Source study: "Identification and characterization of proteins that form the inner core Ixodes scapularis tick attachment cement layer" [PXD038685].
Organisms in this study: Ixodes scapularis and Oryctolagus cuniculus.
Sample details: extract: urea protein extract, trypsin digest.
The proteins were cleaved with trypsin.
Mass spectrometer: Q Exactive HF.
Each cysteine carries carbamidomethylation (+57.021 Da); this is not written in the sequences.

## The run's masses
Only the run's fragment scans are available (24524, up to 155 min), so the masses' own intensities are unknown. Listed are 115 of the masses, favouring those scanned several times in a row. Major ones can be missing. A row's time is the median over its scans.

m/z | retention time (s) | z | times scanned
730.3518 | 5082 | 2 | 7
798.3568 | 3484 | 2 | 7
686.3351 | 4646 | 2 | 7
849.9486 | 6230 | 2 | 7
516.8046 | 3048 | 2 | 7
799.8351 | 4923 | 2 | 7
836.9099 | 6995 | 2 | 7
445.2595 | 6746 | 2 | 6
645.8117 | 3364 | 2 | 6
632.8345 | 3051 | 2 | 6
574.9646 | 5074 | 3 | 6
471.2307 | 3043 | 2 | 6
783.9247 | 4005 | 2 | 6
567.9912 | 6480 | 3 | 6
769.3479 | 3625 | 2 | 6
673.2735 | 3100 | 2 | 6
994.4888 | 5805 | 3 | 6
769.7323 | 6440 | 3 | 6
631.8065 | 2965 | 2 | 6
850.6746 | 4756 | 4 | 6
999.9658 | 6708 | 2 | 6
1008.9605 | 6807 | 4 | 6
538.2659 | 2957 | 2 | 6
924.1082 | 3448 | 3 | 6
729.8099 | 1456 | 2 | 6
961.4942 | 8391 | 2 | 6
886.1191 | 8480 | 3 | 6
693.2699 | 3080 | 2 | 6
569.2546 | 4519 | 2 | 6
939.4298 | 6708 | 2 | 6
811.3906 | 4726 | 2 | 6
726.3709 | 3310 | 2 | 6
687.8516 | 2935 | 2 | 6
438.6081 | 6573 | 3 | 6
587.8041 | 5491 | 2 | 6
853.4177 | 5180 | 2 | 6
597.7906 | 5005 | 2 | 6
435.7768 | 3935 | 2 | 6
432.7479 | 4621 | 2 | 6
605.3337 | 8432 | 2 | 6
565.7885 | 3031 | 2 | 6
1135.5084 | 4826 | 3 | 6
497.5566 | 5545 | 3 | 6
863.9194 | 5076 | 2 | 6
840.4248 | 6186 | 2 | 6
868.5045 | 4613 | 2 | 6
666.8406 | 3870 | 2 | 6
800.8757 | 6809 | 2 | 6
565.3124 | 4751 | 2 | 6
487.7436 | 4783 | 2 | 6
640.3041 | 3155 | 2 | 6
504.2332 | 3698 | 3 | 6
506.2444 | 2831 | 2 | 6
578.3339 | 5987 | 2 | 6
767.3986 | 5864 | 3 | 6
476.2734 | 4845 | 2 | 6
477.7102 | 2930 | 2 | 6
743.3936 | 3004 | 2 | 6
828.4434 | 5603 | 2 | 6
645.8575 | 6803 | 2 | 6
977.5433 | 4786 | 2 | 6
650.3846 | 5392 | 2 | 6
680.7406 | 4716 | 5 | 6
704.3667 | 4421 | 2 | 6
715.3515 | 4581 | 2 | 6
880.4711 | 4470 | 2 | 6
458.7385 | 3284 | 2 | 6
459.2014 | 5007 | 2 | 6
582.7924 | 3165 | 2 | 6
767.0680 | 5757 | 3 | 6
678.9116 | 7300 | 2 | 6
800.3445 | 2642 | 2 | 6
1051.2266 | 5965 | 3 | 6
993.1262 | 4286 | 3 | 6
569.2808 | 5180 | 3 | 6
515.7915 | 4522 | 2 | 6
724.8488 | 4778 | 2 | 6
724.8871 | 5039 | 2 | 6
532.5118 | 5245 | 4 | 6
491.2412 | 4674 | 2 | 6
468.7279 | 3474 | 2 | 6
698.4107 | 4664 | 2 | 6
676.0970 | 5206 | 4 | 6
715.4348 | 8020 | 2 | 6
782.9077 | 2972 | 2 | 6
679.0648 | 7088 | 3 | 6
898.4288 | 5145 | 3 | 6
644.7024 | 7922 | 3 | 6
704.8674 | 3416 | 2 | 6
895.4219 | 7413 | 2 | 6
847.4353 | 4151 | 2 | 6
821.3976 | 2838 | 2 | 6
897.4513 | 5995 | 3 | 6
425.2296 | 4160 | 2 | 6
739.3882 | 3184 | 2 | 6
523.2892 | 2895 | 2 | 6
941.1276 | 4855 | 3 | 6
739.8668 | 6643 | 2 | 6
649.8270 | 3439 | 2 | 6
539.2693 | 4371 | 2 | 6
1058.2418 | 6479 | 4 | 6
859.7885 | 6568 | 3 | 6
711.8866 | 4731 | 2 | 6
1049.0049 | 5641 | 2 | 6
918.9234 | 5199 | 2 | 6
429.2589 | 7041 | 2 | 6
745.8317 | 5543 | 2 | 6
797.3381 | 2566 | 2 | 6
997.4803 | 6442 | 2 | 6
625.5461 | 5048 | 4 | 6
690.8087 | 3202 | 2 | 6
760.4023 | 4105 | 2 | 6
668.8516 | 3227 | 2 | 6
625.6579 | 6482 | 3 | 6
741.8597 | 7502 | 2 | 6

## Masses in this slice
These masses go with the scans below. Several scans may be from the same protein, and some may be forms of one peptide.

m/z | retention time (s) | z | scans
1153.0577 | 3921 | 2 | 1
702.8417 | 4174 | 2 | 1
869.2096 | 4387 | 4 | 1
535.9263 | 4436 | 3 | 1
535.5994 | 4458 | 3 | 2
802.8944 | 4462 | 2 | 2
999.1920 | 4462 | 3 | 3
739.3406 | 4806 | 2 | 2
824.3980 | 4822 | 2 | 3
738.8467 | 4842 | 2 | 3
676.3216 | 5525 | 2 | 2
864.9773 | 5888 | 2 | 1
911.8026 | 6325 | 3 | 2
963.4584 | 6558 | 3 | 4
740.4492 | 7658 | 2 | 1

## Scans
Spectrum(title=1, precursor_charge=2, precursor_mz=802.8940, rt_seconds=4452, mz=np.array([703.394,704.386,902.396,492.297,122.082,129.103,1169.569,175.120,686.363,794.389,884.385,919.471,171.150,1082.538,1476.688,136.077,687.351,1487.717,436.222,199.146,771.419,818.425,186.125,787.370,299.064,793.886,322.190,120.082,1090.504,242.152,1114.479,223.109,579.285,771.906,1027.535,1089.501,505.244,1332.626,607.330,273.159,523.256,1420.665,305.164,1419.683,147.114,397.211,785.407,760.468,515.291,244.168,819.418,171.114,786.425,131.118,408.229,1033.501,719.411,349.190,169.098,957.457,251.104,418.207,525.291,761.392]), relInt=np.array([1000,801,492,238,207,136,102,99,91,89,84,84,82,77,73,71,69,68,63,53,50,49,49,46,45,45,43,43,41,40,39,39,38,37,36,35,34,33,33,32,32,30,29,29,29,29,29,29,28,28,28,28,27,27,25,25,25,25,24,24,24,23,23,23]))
Top hit: KGSYSYTDPNGIFR - almost certain
Source protein: Cuticle protein, putative (IscW_ISCW016310, B7P5Q5)
Fragment matches:
175.12  y1
322.19  y2
492.30  y4
703.39  y6
818.43  y7
919.47  y8
1082.54  y9
1169.57  y10
1332.63  y11
1476.69  y13
186.13  b2
273.16  b3
436.22  b4
523.26  b5
787.37  b7
902.40  b8
305.16  y2-NH3
686.36  y6-NH3
169.10  b2-NH3
418.21  b4-H2O
505.24  b5-H2O
884.39  b8-H2O
408.23  a4
793.89  prec-H2O++
794.39  prec-NH3++
171.11  internal-GI
223.11  internal-SY-CO
251.10  internal-SY
120.08  F immonium
136.08  Y immonium

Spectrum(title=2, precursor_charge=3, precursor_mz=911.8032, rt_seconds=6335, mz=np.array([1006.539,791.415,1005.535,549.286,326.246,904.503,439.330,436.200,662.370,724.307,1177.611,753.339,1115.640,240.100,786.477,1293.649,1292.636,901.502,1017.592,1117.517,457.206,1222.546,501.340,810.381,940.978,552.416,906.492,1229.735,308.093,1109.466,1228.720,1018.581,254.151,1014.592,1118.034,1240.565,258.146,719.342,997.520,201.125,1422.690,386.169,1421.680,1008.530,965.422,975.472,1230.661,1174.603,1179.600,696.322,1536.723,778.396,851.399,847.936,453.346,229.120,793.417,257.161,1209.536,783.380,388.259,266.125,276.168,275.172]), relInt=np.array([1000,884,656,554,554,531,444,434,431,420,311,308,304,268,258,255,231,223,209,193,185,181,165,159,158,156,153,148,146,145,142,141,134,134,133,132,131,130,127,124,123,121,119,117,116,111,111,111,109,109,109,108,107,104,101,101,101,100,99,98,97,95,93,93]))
Top hit: [Acetyl]-SQQAESHESTIHQITLDGLDLLQK - highly likely
Source protein: Methyltransferase domain-containing protein (IscW_ISCW003481, B7PH35)
Fragment matches:
275.17  y2
388.26  y3
501.34  y4
786.48  y7
901.50  y8
1014.59  y9
1115.64  y10
1228.72  y11
1174.60  y21++
386.17  b3
457.21  b4
1240.57  b11
753.34  b13++
257.16  y2-H2O
258.15  y2-NH3
1293.65  y23-H2O++
240.10  b2-H2O
1109.47  b10-H2O
1222.55  b11-H2O
851.40  b15-H2O++
Probable co-eluting peptide: GAGTDEDCLIEILCTR [z=2] - y2 276.17, y3 436.20, y4 549.29, y5 662.37, y6 791.42, y9 1177.61, y10 1292.64, y11 1421.68

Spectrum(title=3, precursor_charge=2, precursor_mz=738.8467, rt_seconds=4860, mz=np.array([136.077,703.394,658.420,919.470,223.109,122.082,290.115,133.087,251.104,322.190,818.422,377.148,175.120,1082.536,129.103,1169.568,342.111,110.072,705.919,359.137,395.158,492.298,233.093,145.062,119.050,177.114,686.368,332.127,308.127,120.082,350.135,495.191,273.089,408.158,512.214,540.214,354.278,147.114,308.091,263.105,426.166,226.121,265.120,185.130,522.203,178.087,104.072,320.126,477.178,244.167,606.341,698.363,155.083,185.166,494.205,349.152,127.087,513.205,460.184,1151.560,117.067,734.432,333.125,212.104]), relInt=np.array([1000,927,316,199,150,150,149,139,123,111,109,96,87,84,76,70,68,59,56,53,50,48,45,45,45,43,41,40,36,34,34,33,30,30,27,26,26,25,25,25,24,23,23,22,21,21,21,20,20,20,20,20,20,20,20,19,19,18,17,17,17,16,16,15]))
Relative to scan 1, this peptide measures about 128.09 Da lighter. Shared peaks include that scan's y1, y2, y4, y6, y7, y8, y9 and y10. Moved by the same mass: scan 1's b3 to 145.06 (b2 here), b4 to 308.13 (b3 here), b5 to 395.16 (b4 here).
Top hit: GSYSYTDPNGIFR - almost certain
Source protein: Cuticle protein, putative (IscW_ISCW016310, B7P5Q5)
Fragment matches:
175.12  y1
322.19  y2
492.30  y4
606.34  y5
703.39  y6
818.42  y7
919.47  y8
1082.54  y9
1169.57  y10
145.06  b2
308.13  b3
395.16  b4
686.37  y6-NH3
1151.56  y10-H2O
290.12  b3-H2O
377.15  b4-H2O
540.21  b5-H2O
117.07  a2
212.10  internal-PN
223.11  internal-SY-CO
233.09  internal-SY-H2O
251.10  internal-SY
265.12  internal-YT
120.08  F immonium
136.08  Y immonium

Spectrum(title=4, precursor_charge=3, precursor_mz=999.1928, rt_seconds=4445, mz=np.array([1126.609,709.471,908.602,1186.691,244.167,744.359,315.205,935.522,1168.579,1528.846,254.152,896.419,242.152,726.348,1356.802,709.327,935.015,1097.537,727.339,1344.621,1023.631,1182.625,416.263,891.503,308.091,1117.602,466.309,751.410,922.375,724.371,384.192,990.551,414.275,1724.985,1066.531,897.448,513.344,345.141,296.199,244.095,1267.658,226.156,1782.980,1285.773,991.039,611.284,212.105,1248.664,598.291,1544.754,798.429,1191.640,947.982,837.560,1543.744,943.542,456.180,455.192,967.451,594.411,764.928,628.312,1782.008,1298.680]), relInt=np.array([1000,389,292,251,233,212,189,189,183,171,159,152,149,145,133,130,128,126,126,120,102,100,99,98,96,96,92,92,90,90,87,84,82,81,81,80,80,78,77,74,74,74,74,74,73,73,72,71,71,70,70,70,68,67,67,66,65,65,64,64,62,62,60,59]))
Top hit: ASIQTNEPGTQSGPVGDAVYDAKPVVVAPK - almost certain
Source protein: Cuticle protein, putative (IscW_ISCW016310, B7P5Q5)
Fragment matches:
244.17  y2
315.21  y3
414.28  y4
513.34  y5
709.47  y7
837.56  y8
908.60  y9
1023.63  y10
1186.69  y11
1285.77  y12
1356.80  y13
1528.85  y15
764.93  y15++
1724.99  y17
1782.01  y18
891.50  y18++
935.02  y19++
1126.61  y23++
1298.68  y26++
744.36  b7
226.16  y2-H2O
1117.60  y23-H2O++
1182.63  y24-NH3++
254.15  b3-H2O
598.29  b6-NH3
726.35  b7-H2O
727.34  b7-NH3
242.15  internal-IQ
244.10  internal-NE
296.20  internal-PVV
384.19  internal-PGTQ
466.31  internal-PVVVA
935.52  y19++ isotope

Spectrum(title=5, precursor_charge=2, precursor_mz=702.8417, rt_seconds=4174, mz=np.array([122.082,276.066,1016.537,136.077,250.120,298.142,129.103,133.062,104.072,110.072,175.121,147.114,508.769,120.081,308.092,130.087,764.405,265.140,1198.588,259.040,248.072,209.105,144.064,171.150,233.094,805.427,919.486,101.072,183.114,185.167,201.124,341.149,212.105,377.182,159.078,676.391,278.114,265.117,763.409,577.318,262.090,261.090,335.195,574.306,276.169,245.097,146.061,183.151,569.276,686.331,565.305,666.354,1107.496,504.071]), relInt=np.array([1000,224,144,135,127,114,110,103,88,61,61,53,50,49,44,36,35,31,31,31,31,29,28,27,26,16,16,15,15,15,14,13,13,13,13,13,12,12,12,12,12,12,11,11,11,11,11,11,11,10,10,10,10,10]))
Top hit: DCLPNEVELSTK - almost certain
Source protein: Proteasome subunit alpha type (A0A4D5RB18)
Fragment matches:
147.11  y1
335.20  y3
577.32  y5
676.39  y6
805.43  y7
919.49  y8
1016.54  y9
508.77  y9++
565.31  y10++
276.07  b2
129.10  y1-H2O
130.09  y1-NH3
248.07  a2
341.15  internal-PNE

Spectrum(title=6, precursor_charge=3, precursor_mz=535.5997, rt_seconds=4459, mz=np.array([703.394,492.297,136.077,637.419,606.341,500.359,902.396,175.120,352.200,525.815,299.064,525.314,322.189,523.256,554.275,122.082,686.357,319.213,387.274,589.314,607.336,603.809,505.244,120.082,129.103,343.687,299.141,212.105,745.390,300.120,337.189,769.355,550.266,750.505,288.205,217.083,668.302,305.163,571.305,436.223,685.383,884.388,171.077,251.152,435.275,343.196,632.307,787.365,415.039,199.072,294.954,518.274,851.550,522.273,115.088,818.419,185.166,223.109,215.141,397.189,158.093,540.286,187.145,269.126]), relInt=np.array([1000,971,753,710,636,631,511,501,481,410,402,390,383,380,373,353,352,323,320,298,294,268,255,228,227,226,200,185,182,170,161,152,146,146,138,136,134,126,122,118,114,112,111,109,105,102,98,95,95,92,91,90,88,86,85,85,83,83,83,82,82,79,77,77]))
The same neutral mass as scan 1, at another charge and at about the same time. Recurring here: that scan's b5, b7, b8, y1, y2, y4, y6 and y7.
Top hit: KGSYSYTDPNGIFR - almost certain
Source protein: Cuticle protein, putative (IscW_ISCW016310, B7P5Q5)
Fragment matches:
175.12  y1
322.19  y2
435.28  y3
492.30  y4
606.34  y5
703.39  y6
352.20  y6++
818.42  y7
436.22  b4
523.26  b5
787.37  b7
902.40  b8
158.09  y1-NH3
305.16  y2-NH3
589.31  y5-NH3
343.69  y6-NH3++
505.24  b5-H2O
668.30  b6-H2O
769.36  b7-H2O
884.39  b8-H2O
199.07  internal-TD-H2O
212.11  internal-PN
217.08  internal-TD
269.13  internal-PNG
120.08  F immonium
136.08  Y immonium

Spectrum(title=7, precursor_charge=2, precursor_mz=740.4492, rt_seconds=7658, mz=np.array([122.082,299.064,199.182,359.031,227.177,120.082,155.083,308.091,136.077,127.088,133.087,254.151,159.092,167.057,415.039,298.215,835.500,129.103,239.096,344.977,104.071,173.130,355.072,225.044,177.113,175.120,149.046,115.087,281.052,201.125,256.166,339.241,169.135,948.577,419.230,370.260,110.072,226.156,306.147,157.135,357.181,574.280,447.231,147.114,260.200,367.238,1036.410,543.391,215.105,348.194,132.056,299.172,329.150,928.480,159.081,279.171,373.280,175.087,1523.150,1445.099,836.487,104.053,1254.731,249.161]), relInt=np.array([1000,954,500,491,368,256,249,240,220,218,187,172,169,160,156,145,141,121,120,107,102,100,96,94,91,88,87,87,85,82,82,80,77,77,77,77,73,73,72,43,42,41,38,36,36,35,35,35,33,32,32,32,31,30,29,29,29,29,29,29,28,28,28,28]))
Top hit: LLAAYLYEVALLK - almost certain
Source protein: CNDP dipeptidase, putative (IscW_ISCW017703, B7PIM5)
Fragment matches:
147.11  y1
260.20  y2
373.28  y3
543.39  y5
835.50  y7
948.58  y8
227.18  b2
298.22  b3
129.10  y1-H2O
199.18  a2
136.08  Y immonium

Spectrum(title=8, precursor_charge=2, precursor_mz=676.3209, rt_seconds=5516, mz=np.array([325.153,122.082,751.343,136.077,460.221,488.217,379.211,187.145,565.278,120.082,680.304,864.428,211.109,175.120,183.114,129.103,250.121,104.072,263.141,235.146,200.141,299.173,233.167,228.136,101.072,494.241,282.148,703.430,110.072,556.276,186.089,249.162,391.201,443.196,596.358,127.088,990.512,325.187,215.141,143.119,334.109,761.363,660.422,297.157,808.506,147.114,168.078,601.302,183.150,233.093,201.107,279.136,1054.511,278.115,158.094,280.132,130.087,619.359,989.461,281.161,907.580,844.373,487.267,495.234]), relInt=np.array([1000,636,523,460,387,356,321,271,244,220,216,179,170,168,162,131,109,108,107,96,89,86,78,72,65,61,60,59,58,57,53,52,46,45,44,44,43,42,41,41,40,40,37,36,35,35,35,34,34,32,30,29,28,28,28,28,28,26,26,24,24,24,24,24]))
Top hit: [Gln->pyro-Glu]-QVNYIADADGFR - almost certain
Source protein: Cuticle protein, putative (IscW_ISCW016310, B7P5Q5)
Fragment matches:
175.12  y1
379.21  y3
494.24  y4
565.28  y5
680.30  y6
751.34  y7
864.43  y8
211.11  b2
325.15  b3
488.22  b4
601.30  b5
158.09  y1-NH3
183.11  a2
297.16  a3
460.22  a4
250.12  internal-NY-CO
278.12  internal-NY
391.20  internal-NYI
101.07  Q immonium
120.08  F immonium
136.08  Y immonium

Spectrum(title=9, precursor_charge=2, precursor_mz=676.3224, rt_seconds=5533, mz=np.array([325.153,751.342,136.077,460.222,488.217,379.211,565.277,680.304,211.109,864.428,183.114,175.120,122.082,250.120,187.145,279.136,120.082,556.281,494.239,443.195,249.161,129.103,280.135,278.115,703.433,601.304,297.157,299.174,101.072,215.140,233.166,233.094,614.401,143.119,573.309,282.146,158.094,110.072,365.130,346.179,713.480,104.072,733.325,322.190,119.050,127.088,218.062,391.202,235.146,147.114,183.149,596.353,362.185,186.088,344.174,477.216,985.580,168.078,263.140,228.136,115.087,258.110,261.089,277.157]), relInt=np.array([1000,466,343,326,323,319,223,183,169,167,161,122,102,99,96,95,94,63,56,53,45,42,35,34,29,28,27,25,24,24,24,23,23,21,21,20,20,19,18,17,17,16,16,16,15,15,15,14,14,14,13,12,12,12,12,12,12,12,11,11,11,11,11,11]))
Same precursor as scan 8 and at about the same time. Recurring here: that scan's b5, y1, y3, y4, y5, y6, y7 and y8.
Top hit: [Gln->pyro-Glu]-QVNYIADADGFR - almost certain
Source protein: Cuticle protein, putative (IscW_ISCW016310, B7P5Q5)
Fragment matches:
175.12  y1
322.19  y2
379.21  y3
494.24  y4
565.28  y5
680.30  y6
751.34  y7
864.43  y8
211.11  b2
325.15  b3
488.22  b4
601.30  b5
158.09  y1-NH3
362.19  y3-NH3
477.22  y4-NH3
733.33  y7-H2O
183.11  a2
297.16  a3
460.22  a4
573.31  a5
249.16  internal-YI-CO
250.12  internal-NY-CO
258.11  internal-ADA
277.16  internal-YI
278.12  internal-NY
391.20  internal-NYI
101.07  Q immonium
120.08  F immonium
136.08  Y immonium

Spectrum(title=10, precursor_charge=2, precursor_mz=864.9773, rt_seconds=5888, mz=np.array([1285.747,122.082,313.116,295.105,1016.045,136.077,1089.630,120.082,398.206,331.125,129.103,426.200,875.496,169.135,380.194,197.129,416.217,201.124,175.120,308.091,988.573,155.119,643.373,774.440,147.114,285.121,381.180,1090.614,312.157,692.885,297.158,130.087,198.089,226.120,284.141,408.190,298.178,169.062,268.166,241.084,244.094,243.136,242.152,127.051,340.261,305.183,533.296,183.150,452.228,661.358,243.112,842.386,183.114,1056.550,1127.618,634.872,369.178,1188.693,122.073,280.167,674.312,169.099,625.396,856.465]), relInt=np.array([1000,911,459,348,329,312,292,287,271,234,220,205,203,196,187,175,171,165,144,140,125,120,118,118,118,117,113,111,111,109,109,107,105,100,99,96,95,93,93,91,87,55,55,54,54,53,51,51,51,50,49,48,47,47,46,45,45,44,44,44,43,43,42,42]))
Top hit: EGGSIPVTLTLQEVTGK - almost certain
Source protein: CNDP dipeptidase, putative (IscW_ISCW017703, B7PIM5)
Fragment matches:
147.11  y1
305.18  y3
533.30  y5
661.36  y6
774.44  y7
875.50  y8
988.57  y9
1089.63  y10
1188.69  y11
1285.75  y12
643.37  y12++
244.09  b3
331.13  b4
129.10  y1-H2O
130.09  y1-NH3
169.06  b2-H2O
313.12  b4-H2O
426.20  b5-H2O
856.47  prec-NH3++
280.17  internal-SIP-H2O
298.18  internal-SIP
625.40  internal-PVTLTL

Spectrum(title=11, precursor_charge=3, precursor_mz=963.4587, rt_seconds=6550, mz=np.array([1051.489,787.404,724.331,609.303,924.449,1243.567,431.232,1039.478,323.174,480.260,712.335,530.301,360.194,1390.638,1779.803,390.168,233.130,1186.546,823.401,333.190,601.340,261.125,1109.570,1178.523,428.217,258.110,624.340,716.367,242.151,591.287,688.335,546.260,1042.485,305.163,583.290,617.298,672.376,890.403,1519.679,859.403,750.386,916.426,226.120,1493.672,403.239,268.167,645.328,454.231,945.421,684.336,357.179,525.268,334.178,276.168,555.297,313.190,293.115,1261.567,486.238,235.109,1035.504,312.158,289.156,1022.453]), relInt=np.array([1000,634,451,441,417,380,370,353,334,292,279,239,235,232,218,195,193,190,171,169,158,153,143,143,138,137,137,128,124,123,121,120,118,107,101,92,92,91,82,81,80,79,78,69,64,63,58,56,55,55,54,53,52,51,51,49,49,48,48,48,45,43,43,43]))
Top hit: AVAADPVYPPQPYEFGFDTVDEFGTR - almost certain
Source protein: Cuticle protein, putative (IscW_ISCW016310, B7P5Q5)
Fragment matches:
276.17  y2
333.19  y3
480.26  y4
609.30  y5
724.33  y6
823.40  y7
924.45  y8
1039.48  y9
1186.55  y10
1243.57  y11
1390.64  y12
1519.68  y13
1779.80  y15
890.40  y15++
1051.49  y18++
242.15  b3
313.19  b4
428.22  b5
525.27  b6
624.34  b7
787.40  b8
1109.57  b11
591.29  y5-H2O
1022.45  y9-NH3
945.42  y16-H2O++
1042.49  y18-H2O++
226.12  internal-PQ
233.13  internal-YP-CO
258.11  internal-AAD
261.13  internal-YP
293.12  internal-YE
312.16  internal-DPV
323.17  internal-PPQ
357.18  internal-VAAD
360.19  internal-PVY
390.17  internal-PYE
486.24  internal-YPPQ
583.29  internal-PPQPY
712.34  internal-PPQPYE

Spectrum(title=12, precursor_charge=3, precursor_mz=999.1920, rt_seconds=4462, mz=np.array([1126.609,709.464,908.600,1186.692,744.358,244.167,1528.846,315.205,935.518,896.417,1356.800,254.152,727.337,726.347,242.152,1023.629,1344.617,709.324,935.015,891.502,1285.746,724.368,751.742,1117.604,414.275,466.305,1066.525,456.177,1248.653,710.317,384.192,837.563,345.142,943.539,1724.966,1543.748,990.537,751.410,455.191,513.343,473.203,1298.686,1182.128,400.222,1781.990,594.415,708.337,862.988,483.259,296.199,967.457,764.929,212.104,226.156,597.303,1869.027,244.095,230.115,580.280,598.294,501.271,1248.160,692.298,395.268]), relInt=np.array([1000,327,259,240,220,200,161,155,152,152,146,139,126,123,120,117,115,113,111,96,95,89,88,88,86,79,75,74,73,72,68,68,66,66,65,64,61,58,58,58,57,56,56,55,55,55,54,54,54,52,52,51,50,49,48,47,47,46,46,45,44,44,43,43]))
The same precursor as scan 4 and at about the same time. Recurring here: scan 4's y15, y15++, y17, y18, y18++, y19++, y23++ and y26++.
Top hit: ASIQTNEPGTQSGPVGDAVYDAKPVVVAPK - almost certain
Source protein: Cuticle protein, putative (IscW_ISCW016310, B7P5Q5)
Fragment matches:
244.17  y2
315.21  y3
414.28  y4
513.34  y5
709.46  y7
837.56  y8
908.60  y9
1023.63  y10
1186.69  y11
1356.80  y13
1528.85  y15
764.93  y15++
1724.97  y17
862.99  y17++
1781.99  y18
891.50  y18++
1869.03  y19
935.02  y19++
1126.61  y23++
1248.16  y25++
1298.69  y26++
400.22  b4
501.27  b5
744.36  b7
226.16  y2-H2O
990.54  y20-NH3++
1117.60  y23-H2O++
1182.13  y24-H2O++
254.15  b3-H2O
483.26  b5-H2O
597.30  b6-H2O
598.29  b6-NH3
726.35  b7-H2O
727.34  b7-NH3
212.10  internal-QT-H2O
230.12  internal-QT
242.15  internal-IQ
244.10  internal-NE
296.20  internal-PVV
345.14  internal-TNE
384.19  internal-PGTQ
395.27  internal-PVVV
466.31  internal-PVVVA
473.20  internal-QTNE
935.52  y19++ isotope
1248.65  y25++ isotope

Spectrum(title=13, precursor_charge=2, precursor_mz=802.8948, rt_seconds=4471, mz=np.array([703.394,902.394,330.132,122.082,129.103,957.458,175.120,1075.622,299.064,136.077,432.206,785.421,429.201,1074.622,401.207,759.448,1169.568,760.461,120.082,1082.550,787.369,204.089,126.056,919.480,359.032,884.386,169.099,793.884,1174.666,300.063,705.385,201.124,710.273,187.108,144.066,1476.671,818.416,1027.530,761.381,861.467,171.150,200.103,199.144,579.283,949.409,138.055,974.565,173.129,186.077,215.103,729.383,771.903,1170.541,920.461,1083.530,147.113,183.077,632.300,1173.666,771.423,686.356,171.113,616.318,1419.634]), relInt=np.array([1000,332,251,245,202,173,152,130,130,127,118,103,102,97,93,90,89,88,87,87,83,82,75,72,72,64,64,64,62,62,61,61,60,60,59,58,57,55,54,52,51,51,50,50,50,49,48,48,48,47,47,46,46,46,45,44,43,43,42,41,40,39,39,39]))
The same precursor as scan 1 and at about the same time. The peaks in common include that scan's b7, b8, y1, y6, y7, y8, y10 and y13.
Top hit: KGSYSYTDPNGIFR - almost certain
Source protein: Cuticle protein, putative (IscW_ISCW016310, B7P5Q5)
Fragment matches:
175.12  y1
703.39  y6
818.42  y7
919.48  y8
1169.57  y10
1476.67  y13
787.37  b7
902.39  b8
401.21  y7-NH3++
169.10  b2-NH3
884.39  b8-H2O
793.88  prec-H2O++
120.08  F immonium
136.08  Y immonium

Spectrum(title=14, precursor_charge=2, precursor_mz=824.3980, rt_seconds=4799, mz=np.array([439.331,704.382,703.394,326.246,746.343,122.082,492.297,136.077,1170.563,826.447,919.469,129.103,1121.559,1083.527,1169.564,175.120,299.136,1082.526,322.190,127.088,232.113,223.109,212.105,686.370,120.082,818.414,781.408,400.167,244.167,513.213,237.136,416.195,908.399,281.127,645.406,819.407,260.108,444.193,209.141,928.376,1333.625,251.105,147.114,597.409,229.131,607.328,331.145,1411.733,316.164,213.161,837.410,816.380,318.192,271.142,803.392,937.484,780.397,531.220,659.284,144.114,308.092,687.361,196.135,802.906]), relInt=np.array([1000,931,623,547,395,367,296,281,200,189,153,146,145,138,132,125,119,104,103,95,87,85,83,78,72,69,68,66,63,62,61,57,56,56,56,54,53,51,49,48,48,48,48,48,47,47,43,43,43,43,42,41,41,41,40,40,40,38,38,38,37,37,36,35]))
Top hit: K[Carbamyl]GSYSYTDPNGIFR - less likely; or [Carbamyl]-KGSYSYTDPNGIFR - less likely
Source protein: Cuticle protein, putative (IscW_ISCW016310, B7P5Q5), if the peptide is right
Fragment matches for the first candidate:
175.12  y1
322.19  y2
492.30  y4
703.39  y6
818.41  y7
919.47  y8
1082.53  y9
1169.56  y10
229.13  b2
316.16  b3
686.37  y6-NH3
212.11  b2-NH3
299.14  b3-NH3
928.38  b8-NH3
513.21  b9-NH3++
144.11  a1
120.08  F immonium
136.08  Y immonium
1083.53  y9 isotope

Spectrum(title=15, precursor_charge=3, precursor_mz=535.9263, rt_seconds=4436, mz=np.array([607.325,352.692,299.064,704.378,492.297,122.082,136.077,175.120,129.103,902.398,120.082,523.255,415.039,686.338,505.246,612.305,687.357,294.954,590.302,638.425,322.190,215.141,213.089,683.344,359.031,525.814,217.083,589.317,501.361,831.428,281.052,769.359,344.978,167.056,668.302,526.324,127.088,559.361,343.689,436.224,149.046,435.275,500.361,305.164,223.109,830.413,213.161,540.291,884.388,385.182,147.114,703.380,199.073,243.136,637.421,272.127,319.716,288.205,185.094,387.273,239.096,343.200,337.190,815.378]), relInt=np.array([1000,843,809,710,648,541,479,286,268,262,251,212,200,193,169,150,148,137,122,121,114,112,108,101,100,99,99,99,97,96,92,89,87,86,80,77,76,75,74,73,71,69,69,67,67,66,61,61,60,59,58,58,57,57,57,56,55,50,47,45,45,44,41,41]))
Compared with scan 6, the neutral mass is about 0.98 Da heavier. Shared peaks include that scan's b4, b5, b8, y1, y2, y3 and y4. Moved by the same mass, divided by the ion's charge: that scan's y5 to 607.33, y6 to 704.38, y6++ to 352.69.
Top hit: KGSYSYTDPN[Deamidated]GIFR - almost certain
Source protein: Cuticle protein, putative (IscW_ISCW016310, B7P5Q5)
Fragment matches:
175.12  y1
322.19  y2
435.28  y3
492.30  y4
607.33  y5
704.38  y6
352.69  y6++
436.22  b4
523.26  b5
902.40  b8
305.16  y2-NH3
590.30  y5-NH3
687.36  y6-NH3
505.25  b5-H2O
769.36  b7-H2O
385.18  b7-H2O++
884.39  b8-H2O
185.09  internal-DP-CO
199.07  internal-TD-H2O
213.09  internal-DP
217.08  internal-TD
120.08  F immonium
136.08  Y immonium

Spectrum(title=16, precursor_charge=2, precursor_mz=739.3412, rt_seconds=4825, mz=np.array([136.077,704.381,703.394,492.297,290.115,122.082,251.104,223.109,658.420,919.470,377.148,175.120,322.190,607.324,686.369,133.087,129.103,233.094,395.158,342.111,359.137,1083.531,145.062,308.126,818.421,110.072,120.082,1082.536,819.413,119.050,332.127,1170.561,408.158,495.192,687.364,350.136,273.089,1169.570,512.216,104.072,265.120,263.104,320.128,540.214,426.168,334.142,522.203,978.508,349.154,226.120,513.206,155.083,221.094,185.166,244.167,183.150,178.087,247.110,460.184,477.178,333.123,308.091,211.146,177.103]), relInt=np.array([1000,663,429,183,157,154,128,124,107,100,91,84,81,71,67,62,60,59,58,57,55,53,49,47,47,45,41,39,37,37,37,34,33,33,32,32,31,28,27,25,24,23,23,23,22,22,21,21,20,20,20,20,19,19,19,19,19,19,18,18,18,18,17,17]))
Relative to scan 3, the neutral mass is about 0.99 Da heavier. The peaks in common include scan 3's b2, b3, b4, y1, y2 and y4. Shifted by that mass: that scan's y5 to 607.32, y6 to 704.38, y7 to 819.41, y9 to 1083.53, y10 to 1170.56.
Top hit: GSYSYTDPN[Deamidated]GIFR - more likely than not; or GSYSYTDPNGIFR picked at isotope +1 - less likely
Source protein: Cuticle protein, putative (IscW_ISCW016310, B7P5Q5)
Fragment matches for the first candidate:
175.12  y1
322.19  y2
492.30  y4
607.32  y5
704.38  y6
819.41  y7
1083.53  y9
1170.56  y10
145.06  b2
308.13  b3
395.16  b4
290.12  b3-H2O
377.15  b4-H2O
540.21  b5-H2O
223.11  internal-SY-CO
233.09  internal-SY-H2O
247.11  internal-YT-H2O
251.10  internal-SY
265.12  internal-YT
120.08  F immonium
136.08  Y immonium

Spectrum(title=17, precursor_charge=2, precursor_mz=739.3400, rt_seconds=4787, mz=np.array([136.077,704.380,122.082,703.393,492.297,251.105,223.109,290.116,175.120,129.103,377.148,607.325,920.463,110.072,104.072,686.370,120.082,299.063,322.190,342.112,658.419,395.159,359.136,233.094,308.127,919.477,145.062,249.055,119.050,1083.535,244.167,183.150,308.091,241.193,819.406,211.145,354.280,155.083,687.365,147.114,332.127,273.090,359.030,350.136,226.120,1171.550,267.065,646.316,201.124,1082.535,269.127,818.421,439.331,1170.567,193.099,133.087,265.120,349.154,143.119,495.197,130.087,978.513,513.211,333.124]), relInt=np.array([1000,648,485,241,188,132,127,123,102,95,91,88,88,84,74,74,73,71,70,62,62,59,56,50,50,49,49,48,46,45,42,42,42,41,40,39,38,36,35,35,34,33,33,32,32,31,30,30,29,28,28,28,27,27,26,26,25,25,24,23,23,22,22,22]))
Against scan 3, this peptide measures about 0.99 Da heavier. Shared peaks include that scan's b2, b3, b4, y1, y2 and y4. Moved by the same mass: scan 3's y5 to 607.33, y6 to 704.38, y7 to 819.41, y8 to 920.46.
Top hit: GSYSYTDPN[Deamidated]GIFR - almost certain
Source protein: Cuticle protein, putative (IscW_ISCW016310, B7P5Q5)
Fragment matches:
175.12  y1
322.19  y2
492.30  y4
607.33  y5
704.38  y6
819.41  y7
920.46  y8
145.06  b2
308.13  b3
395.16  b4
290.12  b3-H2O
377.15  b4-H2O
223.11  internal-SY-CO
233.09  internal-SY-H2O
251.11  internal-SY
265.12  internal-YT
120.08  F immonium
136.08  Y immonium

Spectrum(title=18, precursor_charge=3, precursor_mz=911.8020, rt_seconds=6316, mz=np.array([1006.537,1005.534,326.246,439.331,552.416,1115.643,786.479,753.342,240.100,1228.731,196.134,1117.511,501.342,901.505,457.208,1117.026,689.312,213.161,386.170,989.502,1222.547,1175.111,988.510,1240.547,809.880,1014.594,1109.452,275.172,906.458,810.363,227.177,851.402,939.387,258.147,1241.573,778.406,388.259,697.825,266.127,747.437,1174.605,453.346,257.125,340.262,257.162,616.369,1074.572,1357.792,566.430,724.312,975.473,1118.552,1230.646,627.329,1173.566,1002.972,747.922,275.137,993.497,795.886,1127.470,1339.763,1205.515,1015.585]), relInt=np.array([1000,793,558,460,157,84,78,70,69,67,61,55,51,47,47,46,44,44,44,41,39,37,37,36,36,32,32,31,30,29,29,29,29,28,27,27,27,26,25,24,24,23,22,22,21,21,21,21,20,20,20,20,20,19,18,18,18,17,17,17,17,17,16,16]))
The same precursor as scan 2 and at about the same time. Recurring here: that scan's y3, y4, y7, y8, y9, y10, y11 and y21++.
Top hit: [Acetyl]-SQQAESHESTIHQITLDGLDLLQK - almost certain
Source protein: Methyltransferase domain-containing protein (IscW_ISCW003481, B7PH35)
Fragment matches:
275.17  y2
388.26  y3
501.34  y4
616.37  y5
786.48  y7
901.51  y8
1014.59  y9
1115.64  y10
1228.73  y11
747.44  y13++
1074.57  y19++
1174.61  y21++
386.17  b3
457.21  b4
939.39  b8
1127.47  b10
1240.55  b11
689.31  b12++
753.34  b13++
809.88  b14++
1002.97  b18++
1117.03  b20++
1173.57  b21++
257.16  y2-H2O
258.15  y2-NH3
1339.76  y12-NH3
240.10  b2-H2O
1109.45  b10-H2O
1222.55  b11-H2O
851.40  b15-H2O++
1175.11  y21++ isotope

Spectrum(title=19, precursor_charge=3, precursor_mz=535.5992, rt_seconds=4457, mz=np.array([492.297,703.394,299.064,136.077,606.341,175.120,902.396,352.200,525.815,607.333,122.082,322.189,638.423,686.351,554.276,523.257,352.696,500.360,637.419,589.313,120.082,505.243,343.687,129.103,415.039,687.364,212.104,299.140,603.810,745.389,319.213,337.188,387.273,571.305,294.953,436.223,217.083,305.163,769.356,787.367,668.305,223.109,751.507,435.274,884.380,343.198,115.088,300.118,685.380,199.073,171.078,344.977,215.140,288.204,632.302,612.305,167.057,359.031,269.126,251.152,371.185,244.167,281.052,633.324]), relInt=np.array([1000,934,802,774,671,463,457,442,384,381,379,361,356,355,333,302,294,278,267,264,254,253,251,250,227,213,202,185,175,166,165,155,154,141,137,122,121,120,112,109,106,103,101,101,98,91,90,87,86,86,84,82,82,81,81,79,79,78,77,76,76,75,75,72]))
The same neutral mass as scan 13, in a different charge state and at about the same time. Shared peaks include that scan's b7, b8, y1 and y6.
Top hit: KGSYSYTDPNGIFR - almost certain
Source protein: Cuticle protein, putative (IscW_ISCW016310, B7P5Q5)
Fragment matches:
175.12  y1
322.19  y2
435.27  y3
492.30  y4
606.34  y5
703.39  y6
352.20  y6++
436.22  b4
523.26  b5
787.37  b7
902.40  b8
305.16  y2-NH3
589.31  y5-NH3
343.69  y6-NH3++
505.24  b5-H2O
668.31  b6-H2O
769.36  b7-H2O
884.38  b8-H2O
199.07  internal-TD-H2O
212.10  internal-PN
217.08  internal-TD
269.13  internal-PNG
120.08  F immonium
136.08  Y immonium

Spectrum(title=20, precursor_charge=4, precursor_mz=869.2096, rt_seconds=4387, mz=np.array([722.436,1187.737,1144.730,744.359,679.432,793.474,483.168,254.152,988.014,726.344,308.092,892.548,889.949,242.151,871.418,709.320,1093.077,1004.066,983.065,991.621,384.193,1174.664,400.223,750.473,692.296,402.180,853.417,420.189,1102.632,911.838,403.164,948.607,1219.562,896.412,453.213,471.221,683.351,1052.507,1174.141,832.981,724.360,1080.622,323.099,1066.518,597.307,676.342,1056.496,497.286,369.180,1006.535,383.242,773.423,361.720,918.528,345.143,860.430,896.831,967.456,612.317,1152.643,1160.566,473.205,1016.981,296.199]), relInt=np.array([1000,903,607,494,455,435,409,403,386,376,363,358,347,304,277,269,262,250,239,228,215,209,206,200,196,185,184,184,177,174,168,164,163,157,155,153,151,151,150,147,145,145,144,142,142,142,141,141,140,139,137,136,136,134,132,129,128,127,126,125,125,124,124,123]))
Top hit: ASIQTNEPGTQSGPVGDAVYDAKPVVVAPK[Carbamyl]AHVK - less likely
Source protein: Cuticle protein, putative (IscW_ISCW016310, B7P5Q5), if the peptide is right
Fragment matches:
383.24  y3
722.44  y6
361.72  y6++
793.47  y7
892.55  y8
991.62  y9
1187.74  y11
832.98  y15++
1004.07  y19++
1174.14  y23++
400.22  b4
744.36  b7
254.15  b3-H2O
597.31  b6-H2O
726.34  b7-H2O
296.20  internal-PVV
345.14  internal-TNE
369.18  internal-PVGD
384.19  internal-PGTQ
471.22  internal-PGTQS
473.21  internal-QTNE

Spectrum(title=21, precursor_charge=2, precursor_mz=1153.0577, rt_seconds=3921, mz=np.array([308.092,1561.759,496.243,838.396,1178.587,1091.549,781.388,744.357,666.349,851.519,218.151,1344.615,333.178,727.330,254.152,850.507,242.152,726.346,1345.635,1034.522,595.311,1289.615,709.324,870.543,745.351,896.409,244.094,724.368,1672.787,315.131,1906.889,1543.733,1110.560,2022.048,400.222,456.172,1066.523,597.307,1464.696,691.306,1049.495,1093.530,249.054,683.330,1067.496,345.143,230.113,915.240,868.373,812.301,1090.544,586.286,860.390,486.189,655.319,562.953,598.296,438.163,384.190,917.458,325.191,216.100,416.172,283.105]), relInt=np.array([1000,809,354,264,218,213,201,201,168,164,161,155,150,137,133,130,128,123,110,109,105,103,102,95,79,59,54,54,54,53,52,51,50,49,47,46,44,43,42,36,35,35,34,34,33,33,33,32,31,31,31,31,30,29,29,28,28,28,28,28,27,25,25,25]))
Compared with scan 12, the neutral mass is about 690.45 Da lighter. The peaks in common include scan 12's b4 and b7. Shifted by that mass: scan 12's y9 to 218.15 (y2 here), y10 to 333.18 (y3 here), y11 to 496.24 (y4 here), y13 to 666.35 (y6 here), y15 to 838.40 (y8 here).
Top hit: ASIQTNEPGTQSGPVGDAVYDAK - almost certain
Source protein: Cuticle protein, putative (IscW_ISCW016310, B7P5Q5)
Fragment matches:
218.15  y2
333.18  y3
496.24  y4
595.31  y5
666.35  y6
838.40  y8
1034.52  y10
1091.55  y11
1178.59  y12
1464.70  y15
1561.76  y16
781.39  y16++
400.22  b4
744.36  b7
1289.62  y13-NH3
1672.79  y17-H2O
254.15  b3-H2O
597.31  b6-H2O
726.35  b7-H2O
727.33  b7-NH3
216.10  internal-TN
230.11  internal-QT
242.15  internal-IQ
244.09  internal-NE
345.14  internal-TNE
384.19  internal-PGTQ

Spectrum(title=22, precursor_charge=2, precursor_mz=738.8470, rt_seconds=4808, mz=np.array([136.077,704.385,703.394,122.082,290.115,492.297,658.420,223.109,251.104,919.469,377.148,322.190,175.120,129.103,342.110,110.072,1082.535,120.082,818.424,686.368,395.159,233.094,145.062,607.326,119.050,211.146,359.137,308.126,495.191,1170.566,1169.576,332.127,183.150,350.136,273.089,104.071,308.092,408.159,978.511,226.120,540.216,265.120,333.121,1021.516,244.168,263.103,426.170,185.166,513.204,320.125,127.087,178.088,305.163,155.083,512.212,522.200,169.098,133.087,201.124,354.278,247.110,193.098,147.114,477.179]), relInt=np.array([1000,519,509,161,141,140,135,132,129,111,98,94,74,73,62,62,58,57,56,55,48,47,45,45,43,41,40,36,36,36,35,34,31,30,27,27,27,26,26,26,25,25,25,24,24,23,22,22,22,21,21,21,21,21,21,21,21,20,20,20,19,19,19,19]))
The same precursor as scan 3. Recurring here: that scan's y1, y2, y4, y6, y7, y8, y9 and y10.
Top hit: GSYSYTDPNGIFR - almost certain
Source protein: Cuticle protein, putative (IscW_ISCW016310, B7P5Q5)
Fragment matches:
175.12  y1
322.19  y2
492.30  y4
703.39  y6
818.42  y7
919.47  y8
1082.54  y9
1169.58  y10
145.06  b2
308.13  b3
395.16  b4
305.16  y2-NH3
686.37  y6-NH3
290.12  b3-H2O
377.15  b4-H2O
540.22  b5-H2O
223.11  internal-SY-CO
233.09  internal-SY-H2O
247.11  internal-YT-H2O
251.10  internal-SY
265.12  internal-YT
120.08  F immonium
136.08  Y immonium

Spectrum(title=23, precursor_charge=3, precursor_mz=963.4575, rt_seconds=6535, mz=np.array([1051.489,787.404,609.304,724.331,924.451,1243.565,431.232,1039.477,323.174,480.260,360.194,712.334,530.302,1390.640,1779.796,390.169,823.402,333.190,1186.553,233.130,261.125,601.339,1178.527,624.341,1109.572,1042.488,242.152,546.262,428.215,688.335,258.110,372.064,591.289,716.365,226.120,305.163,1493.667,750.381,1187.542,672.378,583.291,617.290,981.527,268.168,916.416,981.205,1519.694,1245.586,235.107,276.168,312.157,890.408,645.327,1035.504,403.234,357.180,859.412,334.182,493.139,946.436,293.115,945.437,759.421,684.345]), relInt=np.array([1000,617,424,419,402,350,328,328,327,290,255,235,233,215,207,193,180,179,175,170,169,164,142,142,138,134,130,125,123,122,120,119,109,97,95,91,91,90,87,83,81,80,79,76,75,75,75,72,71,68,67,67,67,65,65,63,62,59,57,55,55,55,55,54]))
The same precursor as scan 11 and at about the same time. The peaks in common include that scan's y9, y10, y11, y12, y13, y15, y15++ and y18++.
Top hit: AVAADPVYPPQPYEFGFDTVDEFGTR - almost certain
Source protein: Cuticle protein, putative (IscW_ISCW016310, B7P5Q5)
Fragment matches:
276.17  y2
333.19  y3
480.26  y4
609.30  y5
724.33  y6
823.40  y7
924.45  y8
1039.48  y9
1186.55  y10
1243.57  y11
1390.64  y12
1519.69  y13
1779.80  y15
890.41  y15++
1051.49  y18++
242.15  b3
428.22  b5
624.34  b7
787.40  b8
1109.57  b11
591.29  y5-H2O
945.44  y16-H2O++
1042.49  y18-H2O++
226.12  internal-PQ
233.13  internal-YP-CO
258.11  internal-AAD
261.13  internal-YP
293.12  internal-YE
312.16  internal-DPV
323.17  internal-PPQ
357.18  internal-VAAD
360.19  internal-PVY
390.17  internal-PYE
583.29  internal-PPQPY
712.33  internal-PPQPYE

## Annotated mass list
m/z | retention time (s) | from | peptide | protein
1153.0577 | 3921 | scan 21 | ASIQTNEPGTQSGPVGDAVYDAK | Cuticle protein, putative (B7P5Q5)
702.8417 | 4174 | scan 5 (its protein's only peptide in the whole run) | DCLPNEVELSTK | Proteasome subunit alpha type (A0A4D5RB18) (rests on one peptide)
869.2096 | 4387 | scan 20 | ASIQTNEPGTQSGPVGDAVYDAKPVVVAPK[Carbamyl]AHVK (only a guess) | Cuticle protein, putative (B7P5Q5), if the peptide is right
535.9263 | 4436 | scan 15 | KGSYSYTDPN[Deamidated]GIFR | Cuticle protein, putative (B7P5Q5)
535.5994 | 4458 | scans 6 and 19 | KGSYSYTDPNGIFR | Cuticle protein, putative (B7P5Q5)
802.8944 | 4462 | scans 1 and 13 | KGSYSYTDPNGIFR | Cuticle protein, putative (B7P5Q5)
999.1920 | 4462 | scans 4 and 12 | ASIQTNEPGTQSGPVGDAVYDAKPVVVAPK | Cuticle protein, putative (B7P5Q5)
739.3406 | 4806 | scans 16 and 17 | GSYSYTDPN[Deamidated]GIFR | Cuticle protein, putative (B7P5Q5)
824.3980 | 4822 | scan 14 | K[Carbamyl]GSYSYTDPNGIFR (only a guess) | Cuticle protein, putative (B7P5Q5), if the peptide is right
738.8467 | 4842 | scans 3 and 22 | GSYSYTDPNGIFR | Cuticle protein, putative (B7P5Q5)
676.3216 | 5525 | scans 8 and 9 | [Gln->pyro-Glu]-QVNYIADADGFR | Cuticle protein, putative (B7P5Q5)
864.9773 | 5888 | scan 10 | EGGSIPVTLTLQEVTGK | CNDP dipeptidase, putative (B7PIM5)
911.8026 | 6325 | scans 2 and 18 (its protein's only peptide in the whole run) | [Acetyl]-SQQAESHESTIHQITLDGLDLLQK | Methyltransferase domain-containing protein (B7PH35) (rests on one peptide)
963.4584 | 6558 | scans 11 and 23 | AVAADPVYPPQPYEFGFDTVDEFGTR | Cuticle protein, putative (B7P5Q5)
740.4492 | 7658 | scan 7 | LLAAYLYEVALLK | CNDP dipeptidase, putative (B7PIM5)

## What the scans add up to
- Scans 1, 3, 4, 6, 8, 9, 11, 12, 13, 15, 16, 17, 19, 21, 22 and 23: 6 peptides of Cuticle protein, putative (IscW_ISCW016310, B7P5Q5). These scans cover residues 53-78 and 92-147 of its 170 residues. Scans 14 and 20 may belong here too.
- Scans 7 and 10: 2 peptides of CNDP dipeptidase, putative (IscW_ISCW017703, B7PIM5). These scans cover residues 414-430 and 462-474 of its 474 residues.